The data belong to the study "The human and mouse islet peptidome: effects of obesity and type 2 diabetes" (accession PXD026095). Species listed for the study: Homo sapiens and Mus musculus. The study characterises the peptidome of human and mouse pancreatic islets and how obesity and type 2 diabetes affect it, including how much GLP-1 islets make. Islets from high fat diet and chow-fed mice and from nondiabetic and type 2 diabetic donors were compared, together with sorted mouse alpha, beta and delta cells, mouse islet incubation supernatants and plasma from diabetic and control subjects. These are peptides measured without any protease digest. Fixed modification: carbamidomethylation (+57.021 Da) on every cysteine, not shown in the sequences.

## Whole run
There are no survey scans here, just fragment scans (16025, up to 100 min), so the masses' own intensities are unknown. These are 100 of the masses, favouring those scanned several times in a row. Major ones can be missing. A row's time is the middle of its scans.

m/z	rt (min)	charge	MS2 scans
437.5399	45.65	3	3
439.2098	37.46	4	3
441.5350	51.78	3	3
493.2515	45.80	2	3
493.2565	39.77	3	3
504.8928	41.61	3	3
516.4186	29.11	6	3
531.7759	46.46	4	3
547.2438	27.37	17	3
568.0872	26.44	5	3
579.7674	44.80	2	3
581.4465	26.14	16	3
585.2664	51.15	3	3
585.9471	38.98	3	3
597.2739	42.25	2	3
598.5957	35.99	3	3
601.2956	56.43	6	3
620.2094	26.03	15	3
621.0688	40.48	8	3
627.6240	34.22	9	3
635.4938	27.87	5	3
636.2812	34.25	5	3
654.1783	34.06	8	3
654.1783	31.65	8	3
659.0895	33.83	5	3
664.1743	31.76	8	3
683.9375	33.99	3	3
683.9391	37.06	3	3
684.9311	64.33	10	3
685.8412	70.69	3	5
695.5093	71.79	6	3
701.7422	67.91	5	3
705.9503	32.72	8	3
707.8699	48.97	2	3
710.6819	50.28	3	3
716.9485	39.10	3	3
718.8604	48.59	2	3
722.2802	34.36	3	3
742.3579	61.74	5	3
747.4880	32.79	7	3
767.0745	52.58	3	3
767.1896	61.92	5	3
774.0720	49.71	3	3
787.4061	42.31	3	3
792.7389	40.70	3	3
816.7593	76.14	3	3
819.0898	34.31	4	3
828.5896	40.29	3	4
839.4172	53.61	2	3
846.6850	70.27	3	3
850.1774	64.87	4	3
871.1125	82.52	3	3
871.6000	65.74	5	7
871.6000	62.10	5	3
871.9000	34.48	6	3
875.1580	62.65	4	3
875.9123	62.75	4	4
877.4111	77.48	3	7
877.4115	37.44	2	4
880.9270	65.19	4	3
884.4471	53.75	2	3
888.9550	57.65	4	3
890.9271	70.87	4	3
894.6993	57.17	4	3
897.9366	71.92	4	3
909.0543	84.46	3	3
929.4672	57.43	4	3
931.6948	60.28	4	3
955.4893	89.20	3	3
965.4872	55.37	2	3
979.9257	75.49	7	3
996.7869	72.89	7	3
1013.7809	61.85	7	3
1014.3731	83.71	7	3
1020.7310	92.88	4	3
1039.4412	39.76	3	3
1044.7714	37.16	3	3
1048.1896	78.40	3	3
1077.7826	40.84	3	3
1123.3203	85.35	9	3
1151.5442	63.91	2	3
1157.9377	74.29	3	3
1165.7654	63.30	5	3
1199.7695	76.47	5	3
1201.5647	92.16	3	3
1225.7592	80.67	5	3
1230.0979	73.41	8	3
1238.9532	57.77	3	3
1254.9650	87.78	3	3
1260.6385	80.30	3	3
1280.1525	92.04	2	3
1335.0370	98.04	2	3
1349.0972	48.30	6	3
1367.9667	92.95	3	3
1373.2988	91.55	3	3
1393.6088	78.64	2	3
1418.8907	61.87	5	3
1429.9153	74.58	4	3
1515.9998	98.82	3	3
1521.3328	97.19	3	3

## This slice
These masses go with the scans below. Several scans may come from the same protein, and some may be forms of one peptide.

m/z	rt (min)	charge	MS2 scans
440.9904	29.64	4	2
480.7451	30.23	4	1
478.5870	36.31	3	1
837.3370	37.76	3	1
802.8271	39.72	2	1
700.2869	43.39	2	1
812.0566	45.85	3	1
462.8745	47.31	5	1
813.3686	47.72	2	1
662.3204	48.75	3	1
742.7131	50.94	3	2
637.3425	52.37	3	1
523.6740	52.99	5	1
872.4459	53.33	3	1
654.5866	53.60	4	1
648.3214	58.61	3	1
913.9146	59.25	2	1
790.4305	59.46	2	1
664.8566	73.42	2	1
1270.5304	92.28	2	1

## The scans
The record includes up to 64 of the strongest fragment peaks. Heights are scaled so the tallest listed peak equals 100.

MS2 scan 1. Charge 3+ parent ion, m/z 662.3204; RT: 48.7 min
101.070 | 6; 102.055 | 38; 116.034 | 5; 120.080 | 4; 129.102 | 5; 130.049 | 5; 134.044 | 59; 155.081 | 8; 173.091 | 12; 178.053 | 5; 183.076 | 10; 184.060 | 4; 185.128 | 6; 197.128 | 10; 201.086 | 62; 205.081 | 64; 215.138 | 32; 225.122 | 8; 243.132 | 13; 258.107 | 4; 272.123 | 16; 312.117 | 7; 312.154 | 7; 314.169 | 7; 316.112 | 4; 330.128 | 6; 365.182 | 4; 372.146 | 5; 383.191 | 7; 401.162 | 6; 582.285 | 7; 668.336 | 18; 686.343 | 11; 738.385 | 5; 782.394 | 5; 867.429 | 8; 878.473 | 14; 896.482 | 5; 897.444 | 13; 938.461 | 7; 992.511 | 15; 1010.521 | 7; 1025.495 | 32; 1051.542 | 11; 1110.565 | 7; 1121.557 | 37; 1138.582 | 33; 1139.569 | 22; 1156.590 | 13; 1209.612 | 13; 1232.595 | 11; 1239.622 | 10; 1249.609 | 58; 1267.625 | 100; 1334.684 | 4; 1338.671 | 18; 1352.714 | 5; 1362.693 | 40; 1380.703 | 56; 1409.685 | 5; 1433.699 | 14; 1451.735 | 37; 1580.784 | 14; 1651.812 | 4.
Best match: ELSAERPLNEQIAEAEAD, probability 0.99
From: Secretogranin-3 (Scg3, P47867, Mus musculus)
Annotation: 134.044 [y1]; 205.081 [y2]; 243.132 [b2]; 686.343 [b6]; 896.482 [b8]; 1010.521 [b9]; 1139.569 [b10]; 1267.625 [b11]; 1380.703 [b12]; 1451.735 [b13]; 1580.784 [b14]; 1651.812 [b15]; 116.034 [y1-H2O]; 316.112 [y3-H2O]; 225.122 [b2-H2O]; 312.154 [b3-H2O]; 383.191 [b4-H2O]; 668.336 [b6-H2O]; 878.473 [b8-H2O]; 992.511 [b9-H2O]; 1121.557 [b10-H2O]; 1249.609 [b11-H2O]; 1362.693 [b12-H2O]; 102.055 [a1]; 215.138 [a2]; 1239.622 [a11]; 1352.714 [a12]; 173.091 [internal AE-CO]; 183.076 [internal AE-H2O]; 185.128 [internal IA]; 201.086 [internal AE]; 258.107 [internal EQ]; 272.123 [internal AEA]; 312.117 [internal EAE-H2O]; 314.169 [internal IAE]; 330.128 [internal EAE]; 372.146 [internal NEQ]; 401.162 [internal AEAE]; 582.285 [internal PLNEQ]; 101.070 [Imm-Q]

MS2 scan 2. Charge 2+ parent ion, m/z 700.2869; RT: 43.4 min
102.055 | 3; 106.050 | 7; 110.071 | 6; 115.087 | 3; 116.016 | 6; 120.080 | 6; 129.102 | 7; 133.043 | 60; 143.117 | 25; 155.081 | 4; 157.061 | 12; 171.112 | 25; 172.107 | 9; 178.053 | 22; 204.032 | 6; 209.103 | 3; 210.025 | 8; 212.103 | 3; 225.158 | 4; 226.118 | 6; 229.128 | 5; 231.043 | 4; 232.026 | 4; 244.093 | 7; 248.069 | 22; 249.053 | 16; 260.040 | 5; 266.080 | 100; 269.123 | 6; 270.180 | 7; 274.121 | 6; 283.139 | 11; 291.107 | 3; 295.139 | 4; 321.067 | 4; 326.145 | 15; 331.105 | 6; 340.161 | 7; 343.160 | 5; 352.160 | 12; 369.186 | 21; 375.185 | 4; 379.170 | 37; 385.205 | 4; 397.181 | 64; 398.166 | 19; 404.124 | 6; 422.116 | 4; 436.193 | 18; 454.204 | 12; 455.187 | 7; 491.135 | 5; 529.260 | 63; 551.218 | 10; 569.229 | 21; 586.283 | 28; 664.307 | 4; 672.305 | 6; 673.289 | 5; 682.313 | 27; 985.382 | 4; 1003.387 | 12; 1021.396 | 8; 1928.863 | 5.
Best match: GIVDQCCTSICS, probability 0.99
From: Insulin-2 (Ins2, P01326, Mus musculus) (or a close relative)
Annotation: 106.050 [y1]; 266.080 [y2]; 379.170 [y3]; 171.112 [b2]; 270.180 [b3]; 385.205 [b4]; 673.289 [b6]; 1021.396 [b9]; 248.069 [y2-H2O]; 1003.387 [b9-H2O]; 143.117 [a2]; 343.160 [internal VDQ]; 404.124 [internal DQC]; 422.116 [internal CCT]; 133.043 [Imm-C(cam)]

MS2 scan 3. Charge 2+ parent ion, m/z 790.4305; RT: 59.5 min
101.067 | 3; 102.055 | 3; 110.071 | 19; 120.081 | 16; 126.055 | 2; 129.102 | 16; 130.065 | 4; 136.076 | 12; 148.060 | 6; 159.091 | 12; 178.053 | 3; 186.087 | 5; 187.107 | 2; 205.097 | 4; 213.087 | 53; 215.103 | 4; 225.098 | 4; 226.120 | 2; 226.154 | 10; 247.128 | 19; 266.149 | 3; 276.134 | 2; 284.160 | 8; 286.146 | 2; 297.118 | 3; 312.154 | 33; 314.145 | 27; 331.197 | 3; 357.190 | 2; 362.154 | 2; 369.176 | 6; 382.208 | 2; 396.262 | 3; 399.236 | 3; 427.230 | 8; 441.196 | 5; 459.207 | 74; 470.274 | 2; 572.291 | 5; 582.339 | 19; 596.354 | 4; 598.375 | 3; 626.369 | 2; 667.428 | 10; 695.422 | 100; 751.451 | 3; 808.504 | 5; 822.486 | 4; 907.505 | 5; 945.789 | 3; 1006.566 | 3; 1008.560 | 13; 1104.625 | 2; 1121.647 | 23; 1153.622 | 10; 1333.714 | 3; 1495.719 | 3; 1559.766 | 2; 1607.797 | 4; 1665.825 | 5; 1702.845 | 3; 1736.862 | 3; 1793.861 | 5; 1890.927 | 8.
Best match: ANQIPKVAWIPDVE, probability 0.99
From: Secretogranin-2 (Scg2, Q03517, Mus musculus)
Annotation: 148.060 [y1]; 247.128 [y2]; 362.154 [y3]; 459.207 [y4]; 572.291 [y5]; 1153.622 [y10]; 186.087 [b2]; 314.145 [b3]; 427.230 [b4]; 751.451 [b7]; 822.486 [b8]; 1008.560 [b9]; 1121.647 [b10]; 1333.714 [b12]; 441.196 [y4-H2O]; 297.118 [b3-NH3]; 1104.625 [b10-NH3]; 286.146 [a3]; 399.236 [a4]; 312.154 [internal PDV]; 357.190 [internal VAW]; 396.262 [internal PKVA]; 470.274 [internal VAWI]; 582.339 [internal PKVAW]; 695.422 [internal PKVAWI]; 102.055 [Imm-E]; 159.091 [Imm-W]

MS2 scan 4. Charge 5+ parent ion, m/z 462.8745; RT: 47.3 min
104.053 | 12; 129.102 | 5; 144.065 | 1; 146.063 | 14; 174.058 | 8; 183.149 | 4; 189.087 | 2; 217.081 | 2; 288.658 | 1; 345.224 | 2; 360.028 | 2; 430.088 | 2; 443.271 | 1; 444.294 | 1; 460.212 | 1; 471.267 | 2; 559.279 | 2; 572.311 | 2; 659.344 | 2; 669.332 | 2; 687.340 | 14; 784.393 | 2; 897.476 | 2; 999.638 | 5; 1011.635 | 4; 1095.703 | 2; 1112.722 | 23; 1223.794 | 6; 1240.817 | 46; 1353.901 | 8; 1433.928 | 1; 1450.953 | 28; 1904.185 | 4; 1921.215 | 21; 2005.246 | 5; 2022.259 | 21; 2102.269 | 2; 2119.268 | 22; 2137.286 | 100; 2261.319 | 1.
Best match: [+42.0106]-MDTSRVQPIKLARVTKVLGR, probability 0.99
From: Small ribosomal subunit protein eS28 (Rps28, P62858, Mus musculus)
Annotation: 345.224 [y3]; 444.294 [y4]; 999.638 [y9]; 1112.722 [y10]; 1240.817 [y11]; 1353.901 [y12]; 1450.953 [y13]; 1921.215 [y17]; 2022.259 [y18]; 1011.635 [y18++]; 2137.286 [y19]; 174.058 [b1]; 1095.703 [y10-NH3]; 1223.794 [y11-NH3]; 1433.928 [y13-NH3]; 1904.185 [y17-NH3]; 2005.246 [y18-NH3]; 2119.268 [y19-H2O]; 146.063 [a1]; 189.087 [internal TS]; 217.081 [internal DT]; 460.212 [internal DTSR]; 471.267 [internal SRVQ]; 104.053 [Imm-M]

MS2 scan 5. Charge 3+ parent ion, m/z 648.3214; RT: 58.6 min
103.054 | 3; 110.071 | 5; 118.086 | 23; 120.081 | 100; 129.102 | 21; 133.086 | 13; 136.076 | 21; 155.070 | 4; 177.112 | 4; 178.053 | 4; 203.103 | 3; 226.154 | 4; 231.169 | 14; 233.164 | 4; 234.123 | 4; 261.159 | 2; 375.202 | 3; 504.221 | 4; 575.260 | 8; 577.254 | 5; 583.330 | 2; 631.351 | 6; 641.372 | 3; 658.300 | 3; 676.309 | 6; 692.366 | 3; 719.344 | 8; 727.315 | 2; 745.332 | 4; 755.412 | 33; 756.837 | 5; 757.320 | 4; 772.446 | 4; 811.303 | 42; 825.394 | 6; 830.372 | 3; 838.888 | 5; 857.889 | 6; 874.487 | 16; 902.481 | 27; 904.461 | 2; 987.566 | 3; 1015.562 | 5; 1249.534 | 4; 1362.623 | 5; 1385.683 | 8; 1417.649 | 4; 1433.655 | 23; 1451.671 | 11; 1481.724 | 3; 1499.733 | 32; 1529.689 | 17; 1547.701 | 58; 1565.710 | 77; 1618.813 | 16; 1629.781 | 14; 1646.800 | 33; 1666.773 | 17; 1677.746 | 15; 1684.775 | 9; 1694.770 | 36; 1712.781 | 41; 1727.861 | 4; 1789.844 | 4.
Best match: LSGRVDSSNHTLTATPADT, probability 0.90
From: Adenylate cyclase type 9 (Adcy9, P51830, Mus musculus)
Annotation: 504.221 [y5]; 575.260 [y6]; 676.309 [y7]; 658.300 [y13++]; 1529.689 [y15]; 756.837 [y15-NH3++]; 110.071 [Imm-H]

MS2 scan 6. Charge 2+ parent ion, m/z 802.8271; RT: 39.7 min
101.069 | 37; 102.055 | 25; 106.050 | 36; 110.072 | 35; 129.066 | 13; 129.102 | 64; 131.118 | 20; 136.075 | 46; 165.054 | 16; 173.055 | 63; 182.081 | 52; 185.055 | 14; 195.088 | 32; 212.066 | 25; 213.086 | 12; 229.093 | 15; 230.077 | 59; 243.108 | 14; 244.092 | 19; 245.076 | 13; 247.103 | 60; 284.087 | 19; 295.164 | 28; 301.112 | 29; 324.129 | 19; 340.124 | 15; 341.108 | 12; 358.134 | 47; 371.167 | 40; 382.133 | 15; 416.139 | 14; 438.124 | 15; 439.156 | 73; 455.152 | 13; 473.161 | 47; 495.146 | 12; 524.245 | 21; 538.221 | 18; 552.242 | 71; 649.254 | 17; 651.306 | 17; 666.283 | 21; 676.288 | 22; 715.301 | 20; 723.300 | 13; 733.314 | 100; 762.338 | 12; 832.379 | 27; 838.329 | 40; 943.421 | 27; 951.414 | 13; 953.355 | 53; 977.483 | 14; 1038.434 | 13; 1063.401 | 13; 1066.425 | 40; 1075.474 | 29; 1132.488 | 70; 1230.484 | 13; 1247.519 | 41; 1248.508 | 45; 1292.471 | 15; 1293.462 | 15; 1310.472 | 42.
Best match: DGGQDGDQVGHEDLY, probability 0.99
From: Proenkephalin-B (Pdyn, O35417, Mus musculus)
Annotation: 182.081 [y1]; 295.164 [y2]; 676.288 [y5]; 733.314 [y6]; 832.379 [y7]; 1075.474 [y9]; 1132.488 [y10]; 1247.519 [y11]; 173.055 [b2]; 230.077 [b3]; 358.134 [b4]; 473.161 [b5]; 1066.425 [b11]; 1310.472 [b13]; 715.301 [y6-H2O]; 943.421 [y8-NH3]; 1230.484 [y11-NH3]; 212.066 [b3-H2O]; 340.124 [b4-H2O]; 341.108 [b4-NH3]; 455.152 [b5-H2O]; 1292.471 [b13-H2O]; 1293.462 [b13-NH3]; 195.088 [internal GH]; 243.108 [internal GGQ]; 244.092 [internal QD]; 245.076 [internal ED]; 301.112 [internal GQD]; 324.129 [internal GHE]; 382.133 [internal HED]; 416.139 [internal QDGD]; 439.156 [internal GHED]; 102.055 [Imm-E]; 110.072 [Imm-H]; 136.075 [Imm-Y]

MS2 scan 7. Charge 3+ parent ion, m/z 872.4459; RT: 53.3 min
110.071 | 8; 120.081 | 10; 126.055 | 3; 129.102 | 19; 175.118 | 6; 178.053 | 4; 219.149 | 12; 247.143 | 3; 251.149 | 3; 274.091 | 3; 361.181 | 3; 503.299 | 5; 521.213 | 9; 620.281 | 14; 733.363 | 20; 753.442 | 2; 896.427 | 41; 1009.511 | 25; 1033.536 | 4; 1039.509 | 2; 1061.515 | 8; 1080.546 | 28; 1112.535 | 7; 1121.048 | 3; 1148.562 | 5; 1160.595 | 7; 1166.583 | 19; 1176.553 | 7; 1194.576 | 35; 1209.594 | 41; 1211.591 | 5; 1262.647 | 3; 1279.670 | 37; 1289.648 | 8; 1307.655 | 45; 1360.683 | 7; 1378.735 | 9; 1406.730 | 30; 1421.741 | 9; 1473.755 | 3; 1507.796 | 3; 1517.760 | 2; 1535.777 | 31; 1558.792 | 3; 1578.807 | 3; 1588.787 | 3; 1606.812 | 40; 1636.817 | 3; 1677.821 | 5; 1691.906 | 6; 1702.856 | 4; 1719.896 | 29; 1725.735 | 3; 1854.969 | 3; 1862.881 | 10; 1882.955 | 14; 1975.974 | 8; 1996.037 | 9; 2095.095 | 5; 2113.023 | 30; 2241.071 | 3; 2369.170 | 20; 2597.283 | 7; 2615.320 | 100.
Best match: FVKQHLCGSHLVEALYLVCGER, probability 0.99
From: Insulin-2 (Ins2, P01326, Mus musculus)
Annotation: 175.118 [y1]; 361.181 [y3]; 521.213 [y4]; 620.281 [y5]; 733.363 [y6]; 896.427 [y7]; 1009.511 [y8]; 1080.546 [y9]; 1209.594 [y10]; 1421.741 [y12]; 1558.792 [y13]; 1702.856 [y15]; 1862.881 [y16]; 1975.974 [y17]; 2113.023 [y18]; 2241.071 [y19]; 1121.048 [y19++]; 2369.170 [y20]; 247.143 [b2]; 503.299 [b4]; 753.442 [b6]; 1194.576 [b10]; 1307.655 [b11]; 1406.730 [b12]; 1535.777 [b13]; 1606.812 [b14]; 1719.896 [b15]; 1882.955 [b16]; 1996.037 [b17]; 2095.095 [b18]; 1112.535 [y19-NH3++]; 1039.509 [b9-H2O]; 1289.648 [b11-H2O]; 1517.760 [b13-H2O]; 1588.787 [b14-H2O]; 219.149 [a2]; 1166.583 [a10]; 1279.670 [a11]; 1378.735 [a12]; 1578.807 [a14]; 1691.906 [a15]; 1854.969 [a16]; 2615.320 [parent]; 251.149 [internal HL]; 110.071 [Imm-H]; 120.081 [Imm-F]

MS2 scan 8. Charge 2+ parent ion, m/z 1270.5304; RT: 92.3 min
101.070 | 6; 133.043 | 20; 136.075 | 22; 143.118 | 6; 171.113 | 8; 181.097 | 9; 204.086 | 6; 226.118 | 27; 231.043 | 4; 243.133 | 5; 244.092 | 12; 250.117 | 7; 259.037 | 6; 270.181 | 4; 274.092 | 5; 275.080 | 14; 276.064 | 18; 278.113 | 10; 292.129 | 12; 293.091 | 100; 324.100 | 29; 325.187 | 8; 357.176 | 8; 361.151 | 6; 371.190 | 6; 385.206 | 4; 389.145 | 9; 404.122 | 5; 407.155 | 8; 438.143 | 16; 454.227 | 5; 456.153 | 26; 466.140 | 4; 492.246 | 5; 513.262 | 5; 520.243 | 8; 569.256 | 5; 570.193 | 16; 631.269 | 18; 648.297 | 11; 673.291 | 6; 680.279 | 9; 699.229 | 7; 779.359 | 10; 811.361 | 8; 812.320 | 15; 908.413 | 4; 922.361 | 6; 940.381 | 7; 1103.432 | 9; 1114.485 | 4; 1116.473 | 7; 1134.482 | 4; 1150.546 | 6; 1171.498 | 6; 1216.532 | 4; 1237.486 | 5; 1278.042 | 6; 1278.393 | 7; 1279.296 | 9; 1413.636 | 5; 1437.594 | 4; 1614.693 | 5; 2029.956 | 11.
Best match: IVDQCCTSICSLYQLENYCN, probability 0.90
From: Insulin-2 (Ins2, P01326, Mus musculus) (or a close relative)
Annotation: 293.091 [y2]; 456.153 [y3]; 570.193 [y4]; 699.229 [y5]; 812.320 [y6]; 940.381 [y7]; 1103.432 [y8]; 1216.532 [y9]; 1237.486 [b10]; 1437.594 [b12]; 275.080 [y2-H2O]; 276.064 [y2-NH3]; 438.143 [y3-H2O]; 922.361 [y7-H2O]; 357.176 [internal LEN]; 361.151 [internal SIC]; 371.190 [internal QLE]; 389.145 [internal ENY-H2O]; 404.122 [internal DQC]; 407.155 [internal ENY]; 492.246 [internal SLYQ]; 101.070 [Imm-Q]; 133.043 [Imm-C(cam)]; 136.075 [Imm-Y]

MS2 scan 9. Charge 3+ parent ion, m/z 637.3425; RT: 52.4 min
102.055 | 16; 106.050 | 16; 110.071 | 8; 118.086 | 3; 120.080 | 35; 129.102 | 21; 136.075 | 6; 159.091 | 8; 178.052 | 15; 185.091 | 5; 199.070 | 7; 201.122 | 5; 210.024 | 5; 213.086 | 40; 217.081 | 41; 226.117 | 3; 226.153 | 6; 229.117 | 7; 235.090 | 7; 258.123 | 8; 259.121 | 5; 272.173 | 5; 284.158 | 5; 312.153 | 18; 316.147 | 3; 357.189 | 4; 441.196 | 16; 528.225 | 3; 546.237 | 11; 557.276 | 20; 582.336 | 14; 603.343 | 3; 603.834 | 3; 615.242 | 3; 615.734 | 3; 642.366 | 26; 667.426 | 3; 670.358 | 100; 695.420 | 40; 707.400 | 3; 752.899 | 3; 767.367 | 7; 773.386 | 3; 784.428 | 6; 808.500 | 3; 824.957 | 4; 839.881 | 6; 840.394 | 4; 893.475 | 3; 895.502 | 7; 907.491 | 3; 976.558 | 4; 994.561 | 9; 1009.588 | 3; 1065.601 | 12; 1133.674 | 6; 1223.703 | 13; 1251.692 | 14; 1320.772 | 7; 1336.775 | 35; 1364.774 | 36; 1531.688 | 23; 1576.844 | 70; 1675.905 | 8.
Best match: SRANQIPKVAWIPDVES, probability 0.99
From: Secretogranin-2 (Scg2, Q03517, Mus musculus)
Annotation: 106.050 [y1]; 235.090 [y2]; 546.237 [y5]; 557.276 [b5]; 670.358 [b6]; 895.502 [b8]; 994.561 [b9]; 1065.601 [b10]; 1251.692 [b11]; 1364.774 [b12]; 1576.844 [b14]; 1675.905 [b15]; 217.081 [y2-H2O]; 316.147 [y3-H2O]; 528.225 [y5-H2O]; 976.558 [b9-H2O]; 642.366 [a6]; 1336.775 [a12]; 185.091 [internal PD-CO]; 201.122 [internal VE-CO]; 213.086 [internal PD]; 226.153 [internal PK]; 229.117 [internal VE]; 258.123 [internal AW]; 312.153 [internal PDV]; 357.189 [internal VAW]; 441.196 [internal PDVE]; 582.336 [internal PKVAW]; 695.420 [internal PKVAWI]; 102.055 [Imm-E]; 159.091 [Imm-W]

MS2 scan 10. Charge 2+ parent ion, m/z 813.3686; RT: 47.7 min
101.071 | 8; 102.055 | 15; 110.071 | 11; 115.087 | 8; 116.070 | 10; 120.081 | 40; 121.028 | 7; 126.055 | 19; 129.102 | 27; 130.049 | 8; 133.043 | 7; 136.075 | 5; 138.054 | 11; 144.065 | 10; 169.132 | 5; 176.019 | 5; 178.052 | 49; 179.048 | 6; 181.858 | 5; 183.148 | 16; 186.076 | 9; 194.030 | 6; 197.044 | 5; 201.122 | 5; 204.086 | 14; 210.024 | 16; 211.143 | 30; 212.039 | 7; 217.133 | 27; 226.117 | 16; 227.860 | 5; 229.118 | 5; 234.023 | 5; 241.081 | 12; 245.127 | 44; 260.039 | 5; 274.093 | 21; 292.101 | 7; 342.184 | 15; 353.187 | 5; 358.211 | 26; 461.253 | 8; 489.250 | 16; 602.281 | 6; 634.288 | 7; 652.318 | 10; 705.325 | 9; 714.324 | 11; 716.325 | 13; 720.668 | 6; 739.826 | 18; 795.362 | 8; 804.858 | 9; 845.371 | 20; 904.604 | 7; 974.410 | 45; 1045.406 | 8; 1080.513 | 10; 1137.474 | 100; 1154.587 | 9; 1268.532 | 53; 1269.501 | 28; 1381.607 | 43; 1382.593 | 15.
Best match: FPLMYEENSRENP, probability 0.99
From: Secretogranin-2 (Scg2, Q03517, Mus musculus)
Annotation: 116.070 [y1]; 602.281 [y5]; 716.325 [y6]; 845.371 [y7]; 974.410 [y8]; 1137.474 [y9]; 1381.607 [y11]; 739.826 [y12++]; 245.127 [b2]; 358.211 [b3]; 489.250 [b4]; 652.318 [b5]; 634.288 [b10++]; 217.133 [a2]; 461.253 [a4]; 804.858 [parent-NH3++]; 183.148 [internal PL-CO]; 211.143 [internal PL]; 342.184 [internal PLM]; 102.055 [Imm-E]; 120.081 [Imm-F]; 136.075 [Imm-Y]

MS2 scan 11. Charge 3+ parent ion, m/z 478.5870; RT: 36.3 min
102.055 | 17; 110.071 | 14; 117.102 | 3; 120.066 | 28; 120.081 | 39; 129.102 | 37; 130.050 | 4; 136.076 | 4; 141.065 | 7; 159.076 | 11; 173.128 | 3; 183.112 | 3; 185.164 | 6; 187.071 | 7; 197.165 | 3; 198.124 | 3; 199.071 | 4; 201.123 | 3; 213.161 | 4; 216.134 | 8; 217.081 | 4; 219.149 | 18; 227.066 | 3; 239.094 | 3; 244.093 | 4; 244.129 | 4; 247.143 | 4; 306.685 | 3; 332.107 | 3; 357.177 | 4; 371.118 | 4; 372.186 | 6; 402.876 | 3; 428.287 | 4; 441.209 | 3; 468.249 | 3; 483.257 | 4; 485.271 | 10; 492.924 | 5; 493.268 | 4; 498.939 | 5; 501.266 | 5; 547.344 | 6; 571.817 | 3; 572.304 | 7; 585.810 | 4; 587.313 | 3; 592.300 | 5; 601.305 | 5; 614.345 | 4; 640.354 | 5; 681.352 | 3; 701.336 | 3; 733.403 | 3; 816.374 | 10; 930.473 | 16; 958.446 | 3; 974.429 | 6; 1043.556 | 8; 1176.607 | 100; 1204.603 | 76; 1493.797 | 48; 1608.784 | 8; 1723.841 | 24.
Best match: KDQLSEDASKVIT, probability 0.99
From: Secretogranin-2 (Scg2, Q03517, Mus musculus)
Annotation: 120.066 [y1]; 547.344 [y5]; 733.403 [y7]; 244.129 [b2]; 372.186 [b3]; 485.271 [b4]; 572.304 [b5]; 701.336 [b6]; 816.374 [b7]; 974.429 [b9]; 601.305 [b11++]; 102.055 [y1-H2O]; 587.313 [y11-NH3++]; 468.249 [b4-NH3]; 592.300 [b11-H2O++]; 216.134 [a2]

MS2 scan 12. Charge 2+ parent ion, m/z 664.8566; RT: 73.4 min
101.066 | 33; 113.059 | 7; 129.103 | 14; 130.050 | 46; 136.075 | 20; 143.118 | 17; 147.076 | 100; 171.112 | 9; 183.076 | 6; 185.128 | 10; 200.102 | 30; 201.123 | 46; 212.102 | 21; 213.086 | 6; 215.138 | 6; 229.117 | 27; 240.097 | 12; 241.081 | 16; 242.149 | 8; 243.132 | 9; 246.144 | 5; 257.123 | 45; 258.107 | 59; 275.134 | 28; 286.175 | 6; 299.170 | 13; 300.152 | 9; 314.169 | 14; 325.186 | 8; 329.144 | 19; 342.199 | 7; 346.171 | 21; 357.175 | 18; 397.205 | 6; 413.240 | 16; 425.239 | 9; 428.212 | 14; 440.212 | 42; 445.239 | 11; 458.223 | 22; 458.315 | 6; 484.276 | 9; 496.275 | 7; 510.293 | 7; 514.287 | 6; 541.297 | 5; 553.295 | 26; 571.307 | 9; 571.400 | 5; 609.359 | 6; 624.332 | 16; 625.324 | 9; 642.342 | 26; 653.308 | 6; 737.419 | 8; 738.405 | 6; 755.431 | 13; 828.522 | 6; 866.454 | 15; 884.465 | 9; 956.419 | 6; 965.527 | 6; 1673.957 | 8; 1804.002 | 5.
Best match: DLQTLALEVAQQ, probability 0.99
From: Insulin-2 (Ins2, P01326, Mus musculus)
Annotation: 147.076 [y1]; 275.134 [y2]; 346.171 [y3]; 445.239 [y4]; 229.117 [b2]; 357.175 [b3]; 458.223 [b4]; 571.307 [b5]; 642.342 [b6]; 755.431 [b7]; 884.465 [b8]; 130.050 [y1-NH3]; 257.123 [y2-H2O]; 258.107 [y2-NH3]; 329.144 [y3-NH3]; 428.212 [y4-NH3]; 440.212 [b4-H2O]; 553.295 [b5-H2O]; 624.332 [b6-H2O]; 737.419 [b7-H2O]; 738.405 [b7-NH3]; 866.454 [b8-H2O]; 965.527 [b9-H2O]; 201.123 [a2]; 143.118 [internal VA-CO]; 171.112 [internal VA]; 185.128 [internal LA]; 200.102 [internal AQ]; 215.138 [internal TL]; 242.149 [internal LQ]; 243.132 [internal LE]; 286.175 [internal TLA]; 299.170 [internal VAQ]; 300.152 [internal EVA]; 314.169 [internal ALE]; 342.199 [internal LEV]; 413.240 [internal ALEV]

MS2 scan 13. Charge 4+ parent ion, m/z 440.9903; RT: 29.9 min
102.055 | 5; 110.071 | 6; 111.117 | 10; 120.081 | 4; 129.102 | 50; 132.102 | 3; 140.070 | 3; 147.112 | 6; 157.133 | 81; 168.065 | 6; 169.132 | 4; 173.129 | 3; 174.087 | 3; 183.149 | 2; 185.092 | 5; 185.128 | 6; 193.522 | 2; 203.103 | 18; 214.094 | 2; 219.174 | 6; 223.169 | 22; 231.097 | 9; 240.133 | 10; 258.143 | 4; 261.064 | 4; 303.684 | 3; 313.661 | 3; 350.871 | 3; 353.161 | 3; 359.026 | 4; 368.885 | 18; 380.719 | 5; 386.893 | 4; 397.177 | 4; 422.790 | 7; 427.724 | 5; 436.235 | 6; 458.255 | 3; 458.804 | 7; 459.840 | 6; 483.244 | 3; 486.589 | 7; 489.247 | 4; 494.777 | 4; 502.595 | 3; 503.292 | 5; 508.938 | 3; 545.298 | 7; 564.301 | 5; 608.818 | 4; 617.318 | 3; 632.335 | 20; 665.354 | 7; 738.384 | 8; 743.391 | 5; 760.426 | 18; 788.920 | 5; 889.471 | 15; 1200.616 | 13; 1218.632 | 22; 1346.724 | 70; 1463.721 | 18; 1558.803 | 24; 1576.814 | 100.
Best match: AITEKETVEKERQSI, probability 0.99
From: Secretogranin-3 (Scg3, P47867, Mus musculus)
Annotation: 132.102 [y1]; 503.292 [y4]; 632.335 [y5]; 760.426 [y6]; 380.719 [y6++]; 889.471 [y7]; 494.777 [y8++]; 545.298 [y9++]; 1218.632 [y10]; 1346.724 [y11]; 738.384 [y12++]; 1576.814 [y13]; 185.128 [b2]; 436.235 [y7-H2O++]; 1200.616 [y10-H2O]; 665.354 [y11-NH3++]; 1558.803 [y13-H2O]; 157.133 [a2]; 203.103 [internal TE-CO]; 231.097 [internal TE]; 240.133 [internal EK-H2O]; 258.143 [internal EK]; 102.055 [Imm-E]

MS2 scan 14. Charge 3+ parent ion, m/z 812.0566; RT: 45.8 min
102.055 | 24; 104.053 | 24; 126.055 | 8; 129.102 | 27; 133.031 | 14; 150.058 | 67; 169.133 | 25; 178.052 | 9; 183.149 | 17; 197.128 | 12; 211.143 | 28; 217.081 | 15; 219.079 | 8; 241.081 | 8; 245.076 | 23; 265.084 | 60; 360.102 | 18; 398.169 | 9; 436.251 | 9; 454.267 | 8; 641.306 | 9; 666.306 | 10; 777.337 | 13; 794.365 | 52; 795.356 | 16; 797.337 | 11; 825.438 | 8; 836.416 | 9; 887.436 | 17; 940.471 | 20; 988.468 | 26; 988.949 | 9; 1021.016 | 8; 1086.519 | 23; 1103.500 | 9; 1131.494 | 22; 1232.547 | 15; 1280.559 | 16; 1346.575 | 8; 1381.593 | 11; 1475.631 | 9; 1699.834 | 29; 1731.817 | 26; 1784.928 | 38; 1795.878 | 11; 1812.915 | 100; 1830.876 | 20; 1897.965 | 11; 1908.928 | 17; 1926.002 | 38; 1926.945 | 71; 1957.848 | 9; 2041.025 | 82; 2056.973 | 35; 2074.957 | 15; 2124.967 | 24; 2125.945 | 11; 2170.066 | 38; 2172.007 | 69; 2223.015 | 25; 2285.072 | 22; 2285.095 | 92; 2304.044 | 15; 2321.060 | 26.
Best match: IPVGSLKNEDTPNRQYLDEDM, probability 0.99
From: Secretogranin-2 (Scg2, Q03517, Mus musculus)
Annotation: 150.058 [y1]; 265.084 [y2]; 1280.559 [y10]; 1381.593 [y11]; 2321.060 [y20]; 211.143 [b2]; 454.267 [b5]; 825.438 [b15++]; 1812.915 [b16]; 1926.002 [b17]; 2041.025 [b18]; 1021.016 [b18++]; 2170.066 [b19]; 2285.095 [b20]; 1103.500 [y19-H2O++]; 2304.044 [y20-NH3]; 436.251 [b5-H2O]; 1795.878 [b16-NH3]; 183.149 [a2]; 1784.928 [a16]; 169.133 [internal PV-CO]; 197.128 [internal PV]; 217.081 [internal DT]; 245.076 [internal ED]; 360.102 [internal DED]; 102.055 [Imm-E]; 104.053 [Imm-M]

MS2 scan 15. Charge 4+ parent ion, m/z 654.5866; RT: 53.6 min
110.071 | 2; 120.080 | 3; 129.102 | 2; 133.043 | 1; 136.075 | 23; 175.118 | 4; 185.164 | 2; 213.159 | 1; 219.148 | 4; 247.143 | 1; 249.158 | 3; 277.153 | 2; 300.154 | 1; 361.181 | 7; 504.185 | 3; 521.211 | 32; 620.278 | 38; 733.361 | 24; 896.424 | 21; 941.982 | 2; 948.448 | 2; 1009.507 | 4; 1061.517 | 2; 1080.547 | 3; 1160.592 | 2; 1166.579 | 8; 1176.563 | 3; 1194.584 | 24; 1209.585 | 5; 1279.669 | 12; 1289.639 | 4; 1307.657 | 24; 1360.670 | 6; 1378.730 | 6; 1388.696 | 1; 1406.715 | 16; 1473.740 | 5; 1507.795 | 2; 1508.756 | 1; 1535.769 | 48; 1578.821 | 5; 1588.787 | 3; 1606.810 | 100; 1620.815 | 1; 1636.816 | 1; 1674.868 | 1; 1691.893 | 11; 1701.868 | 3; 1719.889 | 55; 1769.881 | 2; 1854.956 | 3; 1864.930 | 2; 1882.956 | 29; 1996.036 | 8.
Same neutral mass as scan 7, at another charge and at about the same time. Shared peaks include that scan's y3, y4, y5, y6, y7, y8, y9 and y10.
Best match: FVKQHLCGSHLVEALYLVCGER, probability 0.99
From: Insulin-2 (Ins2, P01326, Mus musculus)
Annotation: 175.118 [y1]; 361.181 [y3]; 521.211 [y4]; 620.278 [y5]; 733.361 [y6]; 896.424 [y7]; 1009.507 [y8]; 1080.547 [y9]; 1209.585 [y10]; 247.143 [b2]; 1194.584 [b10]; 1307.657 [b11]; 1535.769 [b13]; 1606.810 [b14]; 1719.889 [b15]; 1882.956 [b16]; 941.982 [b16++]; 1996.036 [b17]; 504.185 [y4-NH3]; 1176.563 [b10-H2O]; 1289.639 [b11-H2O]; 1588.787 [b14-H2O]; 1701.868 [b15-H2O]; 1864.930 [b16-H2O]; 219.148 [a2]; 1166.579 [a10]; 1279.669 [a11]; 1578.821 [a14]; 1691.893 [a15]; 1854.956 [a16]; 185.164 [internal LV-CO]; 213.159 [internal LV]; 249.158 [internal LY-CO]; 277.153 [internal LY]; 300.154 [internal VEA]; 110.071 [Imm-H]; 120.080 [Imm-F]; 133.043 [Imm-C(cam)]; 136.075 [Imm-Y]

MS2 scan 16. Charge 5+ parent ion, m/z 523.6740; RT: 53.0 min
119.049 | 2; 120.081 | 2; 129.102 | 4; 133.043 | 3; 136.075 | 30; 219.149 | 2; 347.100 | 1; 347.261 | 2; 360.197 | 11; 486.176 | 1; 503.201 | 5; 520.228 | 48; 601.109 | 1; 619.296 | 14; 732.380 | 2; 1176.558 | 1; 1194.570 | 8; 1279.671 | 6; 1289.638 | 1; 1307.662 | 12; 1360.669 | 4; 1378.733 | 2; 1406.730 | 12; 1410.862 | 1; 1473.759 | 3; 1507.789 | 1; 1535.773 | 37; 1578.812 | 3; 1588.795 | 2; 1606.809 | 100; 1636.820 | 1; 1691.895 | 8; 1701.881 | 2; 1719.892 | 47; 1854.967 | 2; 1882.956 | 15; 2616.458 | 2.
Against scan 7, the neutral mass is about 0.98 Da lighter. The peaks in common include that scan's b10, b11, b12, b13, b14, b15 and b16. Moved by the same mass: that scan's y3 to 360.197, y4 to 520.228, y5 to 619.296, y6 to 732.380, y15 to 1701.881.
Best match: FVKQHLCGSHLVEALYLVCGER-[-0.9840], probability 0.99
From: Insulin-2 (Ins2, P01326, Mus musculus)
Annotation: 360.197 [y3]; 520.228 [y4]; 619.296 [y5]; 732.380 [y6]; 1701.881 [y15]; 1194.570 [b10]; 1307.662 [b11]; 1406.730 [b12]; 1535.773 [b13]; 1606.809 [b14]; 1719.892 [b15]; 1882.956 [b16]; 503.201 [y4-NH3]; 1176.558 [b10-H2O]; 1588.795 [b14-H2O]; 219.149 [a2]; 1279.671 [a11]; 1378.733 [a12]; 1578.812 [a14]; 1691.895 [a15]; 1854.967 [a16]; 347.100 [internal CGE]; 120.081 [Imm-F]; 133.043 [Imm-C(cam)]; 136.075 [Imm-Y]

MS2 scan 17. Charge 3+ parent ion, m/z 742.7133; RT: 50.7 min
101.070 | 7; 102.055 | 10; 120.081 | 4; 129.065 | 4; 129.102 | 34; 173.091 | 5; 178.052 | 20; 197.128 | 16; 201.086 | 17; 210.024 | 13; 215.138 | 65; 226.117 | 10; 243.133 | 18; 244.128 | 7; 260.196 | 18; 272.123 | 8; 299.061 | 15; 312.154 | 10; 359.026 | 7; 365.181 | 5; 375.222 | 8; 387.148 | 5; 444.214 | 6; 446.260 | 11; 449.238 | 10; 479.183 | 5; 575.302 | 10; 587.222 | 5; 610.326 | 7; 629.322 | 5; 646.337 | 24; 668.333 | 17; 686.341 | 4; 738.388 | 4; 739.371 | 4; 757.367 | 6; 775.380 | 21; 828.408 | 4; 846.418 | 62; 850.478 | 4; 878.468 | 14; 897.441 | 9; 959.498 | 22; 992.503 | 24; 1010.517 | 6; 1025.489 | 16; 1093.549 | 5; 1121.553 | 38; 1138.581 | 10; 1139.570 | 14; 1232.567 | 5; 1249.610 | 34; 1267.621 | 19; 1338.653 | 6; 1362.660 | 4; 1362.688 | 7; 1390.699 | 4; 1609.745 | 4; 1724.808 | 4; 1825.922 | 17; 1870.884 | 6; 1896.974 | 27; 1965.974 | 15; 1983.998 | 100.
Against scan 1, this peptide measures about 241.18 Da heavier. Shared peaks include scan 1's b2, b6, b9, b10 and b11. Moved by the same mass: that scan's y1 to 375.222 (y3 here), y2 to 446.260 (y4 here).
Best match: ELSAERPLNEQIAEAEADKI, probability 0.99
From: Secretogranin-3 (Scg3, P47867, Mus musculus)
Annotation: 260.196 [y2]; 375.222 [y3]; 446.260 [y4]; 575.302 [y5]; 646.337 [y6]; 775.380 [y7]; 846.418 [y8]; 959.498 [y9]; 1825.922 [y16]; 1896.974 [y17]; 1983.998 [y18]; 992.503 [y18++]; 243.133 [b2]; 686.341 [b6]; 1010.517 [b9]; 1139.570 [b10]; 1267.621 [b11]; 757.367 [y7-H2O]; 828.408 [y8-H2O]; 1965.974 [y18-H2O]; 312.154 [b3-H2O]; 668.333 [b6-H2O]; 878.468 [b8-H2O]; 1121.553 [b10-H2O]; 1249.610 [b11-H2O]; 1362.688 [b12-H2O]; 102.055 [a1]; 215.138 [a2]; 173.091 [internal AE-CO]; 201.086 [internal AE]; 244.128 [internal DK]; 272.123 [internal AEA]; 387.148 [internal AEAD]; 101.070 [Imm-Q]

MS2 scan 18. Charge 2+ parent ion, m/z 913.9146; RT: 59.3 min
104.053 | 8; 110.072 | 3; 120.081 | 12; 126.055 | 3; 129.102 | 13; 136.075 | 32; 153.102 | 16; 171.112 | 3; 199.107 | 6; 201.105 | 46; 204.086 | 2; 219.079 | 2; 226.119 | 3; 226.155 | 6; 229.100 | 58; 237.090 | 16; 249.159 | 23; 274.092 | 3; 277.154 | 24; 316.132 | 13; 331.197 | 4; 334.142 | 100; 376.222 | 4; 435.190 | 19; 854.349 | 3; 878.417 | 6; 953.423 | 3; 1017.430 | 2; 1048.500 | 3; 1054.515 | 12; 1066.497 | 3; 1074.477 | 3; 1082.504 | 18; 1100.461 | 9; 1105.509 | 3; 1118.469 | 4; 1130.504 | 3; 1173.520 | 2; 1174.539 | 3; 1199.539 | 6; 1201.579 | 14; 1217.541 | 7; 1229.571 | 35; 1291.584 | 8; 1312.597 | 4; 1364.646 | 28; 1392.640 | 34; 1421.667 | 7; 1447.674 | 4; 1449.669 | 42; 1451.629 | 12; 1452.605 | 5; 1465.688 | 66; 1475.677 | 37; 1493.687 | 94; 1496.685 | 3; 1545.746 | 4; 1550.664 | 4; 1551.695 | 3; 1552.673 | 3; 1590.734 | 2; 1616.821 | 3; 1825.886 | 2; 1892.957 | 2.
Best match: YLVCGERGFFYTPMS, probability 0.99
From: Insulin-2 (Ins2, P01326, Mus musculus)
Annotation: 237.090 [y2]; 334.142 [y3]; 435.190 [y4]; 1105.509 [y9]; 1291.584 [y11]; 1550.664 [y13]; 277.154 [b2]; 376.222 [b3]; 878.417 [b7]; 1082.504 [b9]; 1229.571 [b10]; 1392.640 [b11]; 1493.687 [b12]; 1590.734 [b13]; 219.079 [y2-H2O]; 316.132 [y3-H2O]; 1475.677 [b12-H2O]; 249.159 [a2]; 1054.515 [a9]; 1201.579 [a10]; 1364.646 [a11]; 1465.688 [a12]; 171.112 [internal TP-CO]; 199.107 [internal TP]; 201.105 [internal PM-CO]; 229.100 [internal PM]; 104.053 [Imm-M]; 120.081 [Imm-F]; 136.075 [Imm-Y]

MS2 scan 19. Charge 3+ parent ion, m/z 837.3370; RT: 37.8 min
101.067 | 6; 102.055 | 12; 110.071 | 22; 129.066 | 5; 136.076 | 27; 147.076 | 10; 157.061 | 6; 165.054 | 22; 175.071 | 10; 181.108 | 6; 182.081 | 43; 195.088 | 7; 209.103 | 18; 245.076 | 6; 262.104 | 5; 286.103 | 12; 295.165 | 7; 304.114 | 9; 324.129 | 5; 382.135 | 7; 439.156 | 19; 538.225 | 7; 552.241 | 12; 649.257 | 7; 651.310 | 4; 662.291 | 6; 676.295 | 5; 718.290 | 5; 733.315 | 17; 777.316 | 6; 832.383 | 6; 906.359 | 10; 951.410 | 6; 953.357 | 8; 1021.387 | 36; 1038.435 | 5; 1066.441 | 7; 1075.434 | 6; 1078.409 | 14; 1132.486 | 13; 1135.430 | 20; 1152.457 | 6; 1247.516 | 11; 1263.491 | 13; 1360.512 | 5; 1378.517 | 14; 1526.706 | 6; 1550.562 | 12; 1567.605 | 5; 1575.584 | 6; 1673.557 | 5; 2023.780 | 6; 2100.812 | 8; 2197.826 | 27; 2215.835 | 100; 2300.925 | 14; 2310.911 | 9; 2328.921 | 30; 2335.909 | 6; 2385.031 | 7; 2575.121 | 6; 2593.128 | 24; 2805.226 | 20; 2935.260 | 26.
Relative to scan 6, the neutral mass is about 905.35 Da heavier. Shared peaks include that scan's y1, y2, y5, y6, y7, y10 and y11. Shifted by that mass: that scan's b2 to 1078.409 (b10 here), b3 to 1135.430 (b11 here), b4 to 1263.491 (b12 here), b5 to 1378.517 (b13 here), b13 to 2215.835 (b21 here).
Best match: SSEMARDEDGGQDGDQVGHEDLY, probability 0.99
From: Proenkephalin-B (Pdyn, O35417, Mus musculus)
Annotation: 182.081 [y1]; 295.165 [y2]; 676.295 [y5]; 733.315 [y6]; 832.383 [y7]; 1132.486 [y10]; 1247.516 [y11]; 1038.435 [y19++]; 175.071 [b2]; 304.114 [b3]; 662.291 [b6]; 777.316 [b7]; 906.359 [b8]; 1021.387 [b9]; 1078.409 [b10]; 1135.430 [b11]; 1263.491 [b12]; 1378.517 [b13]; 1550.562 [b15]; 2100.812 [b20]; 2215.835 [b21]; 2328.921 [b22]; 157.061 [b2-H2O]; 286.103 [b3-H2O]; 1360.512 [b13-H2O]; 2197.826 [b21-H2O]; 2310.911 [b22-H2O]; 147.076 [a2]; 2300.925 [a22]; 195.088 [internal GH]; 245.076 [internal DE]; 324.129 [internal GHE]; 382.135 [internal HED]; 439.156 [internal GHED]; 102.055 [Imm-E]; 110.071 [Imm-H]; 136.076 [Imm-Y]

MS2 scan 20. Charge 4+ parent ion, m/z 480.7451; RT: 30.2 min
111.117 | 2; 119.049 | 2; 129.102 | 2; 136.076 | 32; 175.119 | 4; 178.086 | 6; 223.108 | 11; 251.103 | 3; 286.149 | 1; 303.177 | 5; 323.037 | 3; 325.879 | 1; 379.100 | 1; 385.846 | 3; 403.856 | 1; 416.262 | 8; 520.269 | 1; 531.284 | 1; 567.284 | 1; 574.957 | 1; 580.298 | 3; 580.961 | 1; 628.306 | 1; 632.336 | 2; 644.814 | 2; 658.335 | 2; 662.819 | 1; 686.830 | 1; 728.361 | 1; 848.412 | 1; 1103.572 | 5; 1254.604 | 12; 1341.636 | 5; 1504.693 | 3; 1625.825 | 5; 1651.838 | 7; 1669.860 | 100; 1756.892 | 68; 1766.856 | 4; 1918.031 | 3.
Best match: YSPRTPDRVSETDIQR, probability 0.99
From: Neuroendocrine protein 7B2 (Scg5, P12961, Mus musculus)
Annotation: 175.119 [y1]; 303.177 [y2]; 416.262 [y3]; 531.284 [y4]; 632.336 [y5]; 848.412 [y7]; 1103.572 [y9]; 658.335 [y11++]; 1669.860 [y14]; 1756.892 [y15]; 251.103 [b2]; 580.298 [b10++]; 644.814 [b11++]; 1504.693 [b13]; 286.149 [y2-NH3]; 1651.838 [y14-H2O]; 686.830 [b12-NH3++]; 223.108 [a2]; 567.284 [internal PRTPD]; 136.076 [Imm-Y]

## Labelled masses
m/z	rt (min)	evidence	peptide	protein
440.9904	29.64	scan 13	AITEKETVEKERQSI	Scg3
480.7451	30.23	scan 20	YSPRTPDRVSETDIQR	Scg5
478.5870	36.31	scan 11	KDQLSEDASKVIT	Scg2
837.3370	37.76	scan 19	SSEMARDEDGGQDGDQVGHEDLY	Pdyn
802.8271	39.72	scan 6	DGGQDGDQVGHEDLY	Pdyn
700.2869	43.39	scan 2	GIVDQCCTSICS	Ins2 (or a close relative)
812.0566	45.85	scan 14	IPVGSLKNEDTPNRQYLDEDM	Scg2
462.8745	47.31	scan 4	[+42.0106]-MDTSRVQPIKLARVTKVLGR	Rps28
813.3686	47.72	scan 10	FPLMYEENSRENP	Scg2
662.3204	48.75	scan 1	ELSAERPLNEQIAEAEAD	Scg3
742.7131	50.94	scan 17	ELSAERPLNEQIAEAEADKI	Scg3
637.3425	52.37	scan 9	SRANQIPKVAWIPDVES	Scg2
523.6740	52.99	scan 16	FVKQHLCGSHLVEALYLVCGER-[-0.9840]	Ins2
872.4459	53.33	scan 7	FVKQHLCGSHLVEALYLVCGER	Ins2
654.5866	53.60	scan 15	FVKQHLCGSHLVEALYLVCGER	Ins2
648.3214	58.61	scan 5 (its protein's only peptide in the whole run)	LSGRVDSSNHTLTATPADT	Adcy9 (rests on one peptide)
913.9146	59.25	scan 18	YLVCGERGFFYTPMS	Ins2
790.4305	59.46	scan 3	ANQIPKVAWIPDVE	Scg2
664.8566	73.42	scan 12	DLQTLALEVAQQ	Ins2
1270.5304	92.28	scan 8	IVDQCCTSICSLYQLENYCN	Ins2 (or a close relative)

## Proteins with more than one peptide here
- Scans 1, 13 and 17: 3 peptides of Secretogranin-3 (Scg3, P47867, Mus musculus). These scans cover residues 38-57 and 83-97 of its 471 residues.
- Scans 2, 7, 8, 12, 15, 16 and 18: 5 peptides of Insulin-2 (Ins2, P01326, Mus musculus). These scans cover residues 25-54, 76-87 and 90-110 of its 110 residues. 2 of the peptides could also come from a close relative.
- Scans 3, 9, 10, 11 and 14: 5 peptides of Secretogranin-2 (Scg2, Q03517, Mus musculus). These scans cover residues 168-180, 302-314, 475-491 and 569-589 of its 617 residues.
- Scans 6 and 19: 2 peptides of Proenkephalin-B (Pdyn, O35417, Mus musculus). These scans cover residues 177-199 of its 248 residues.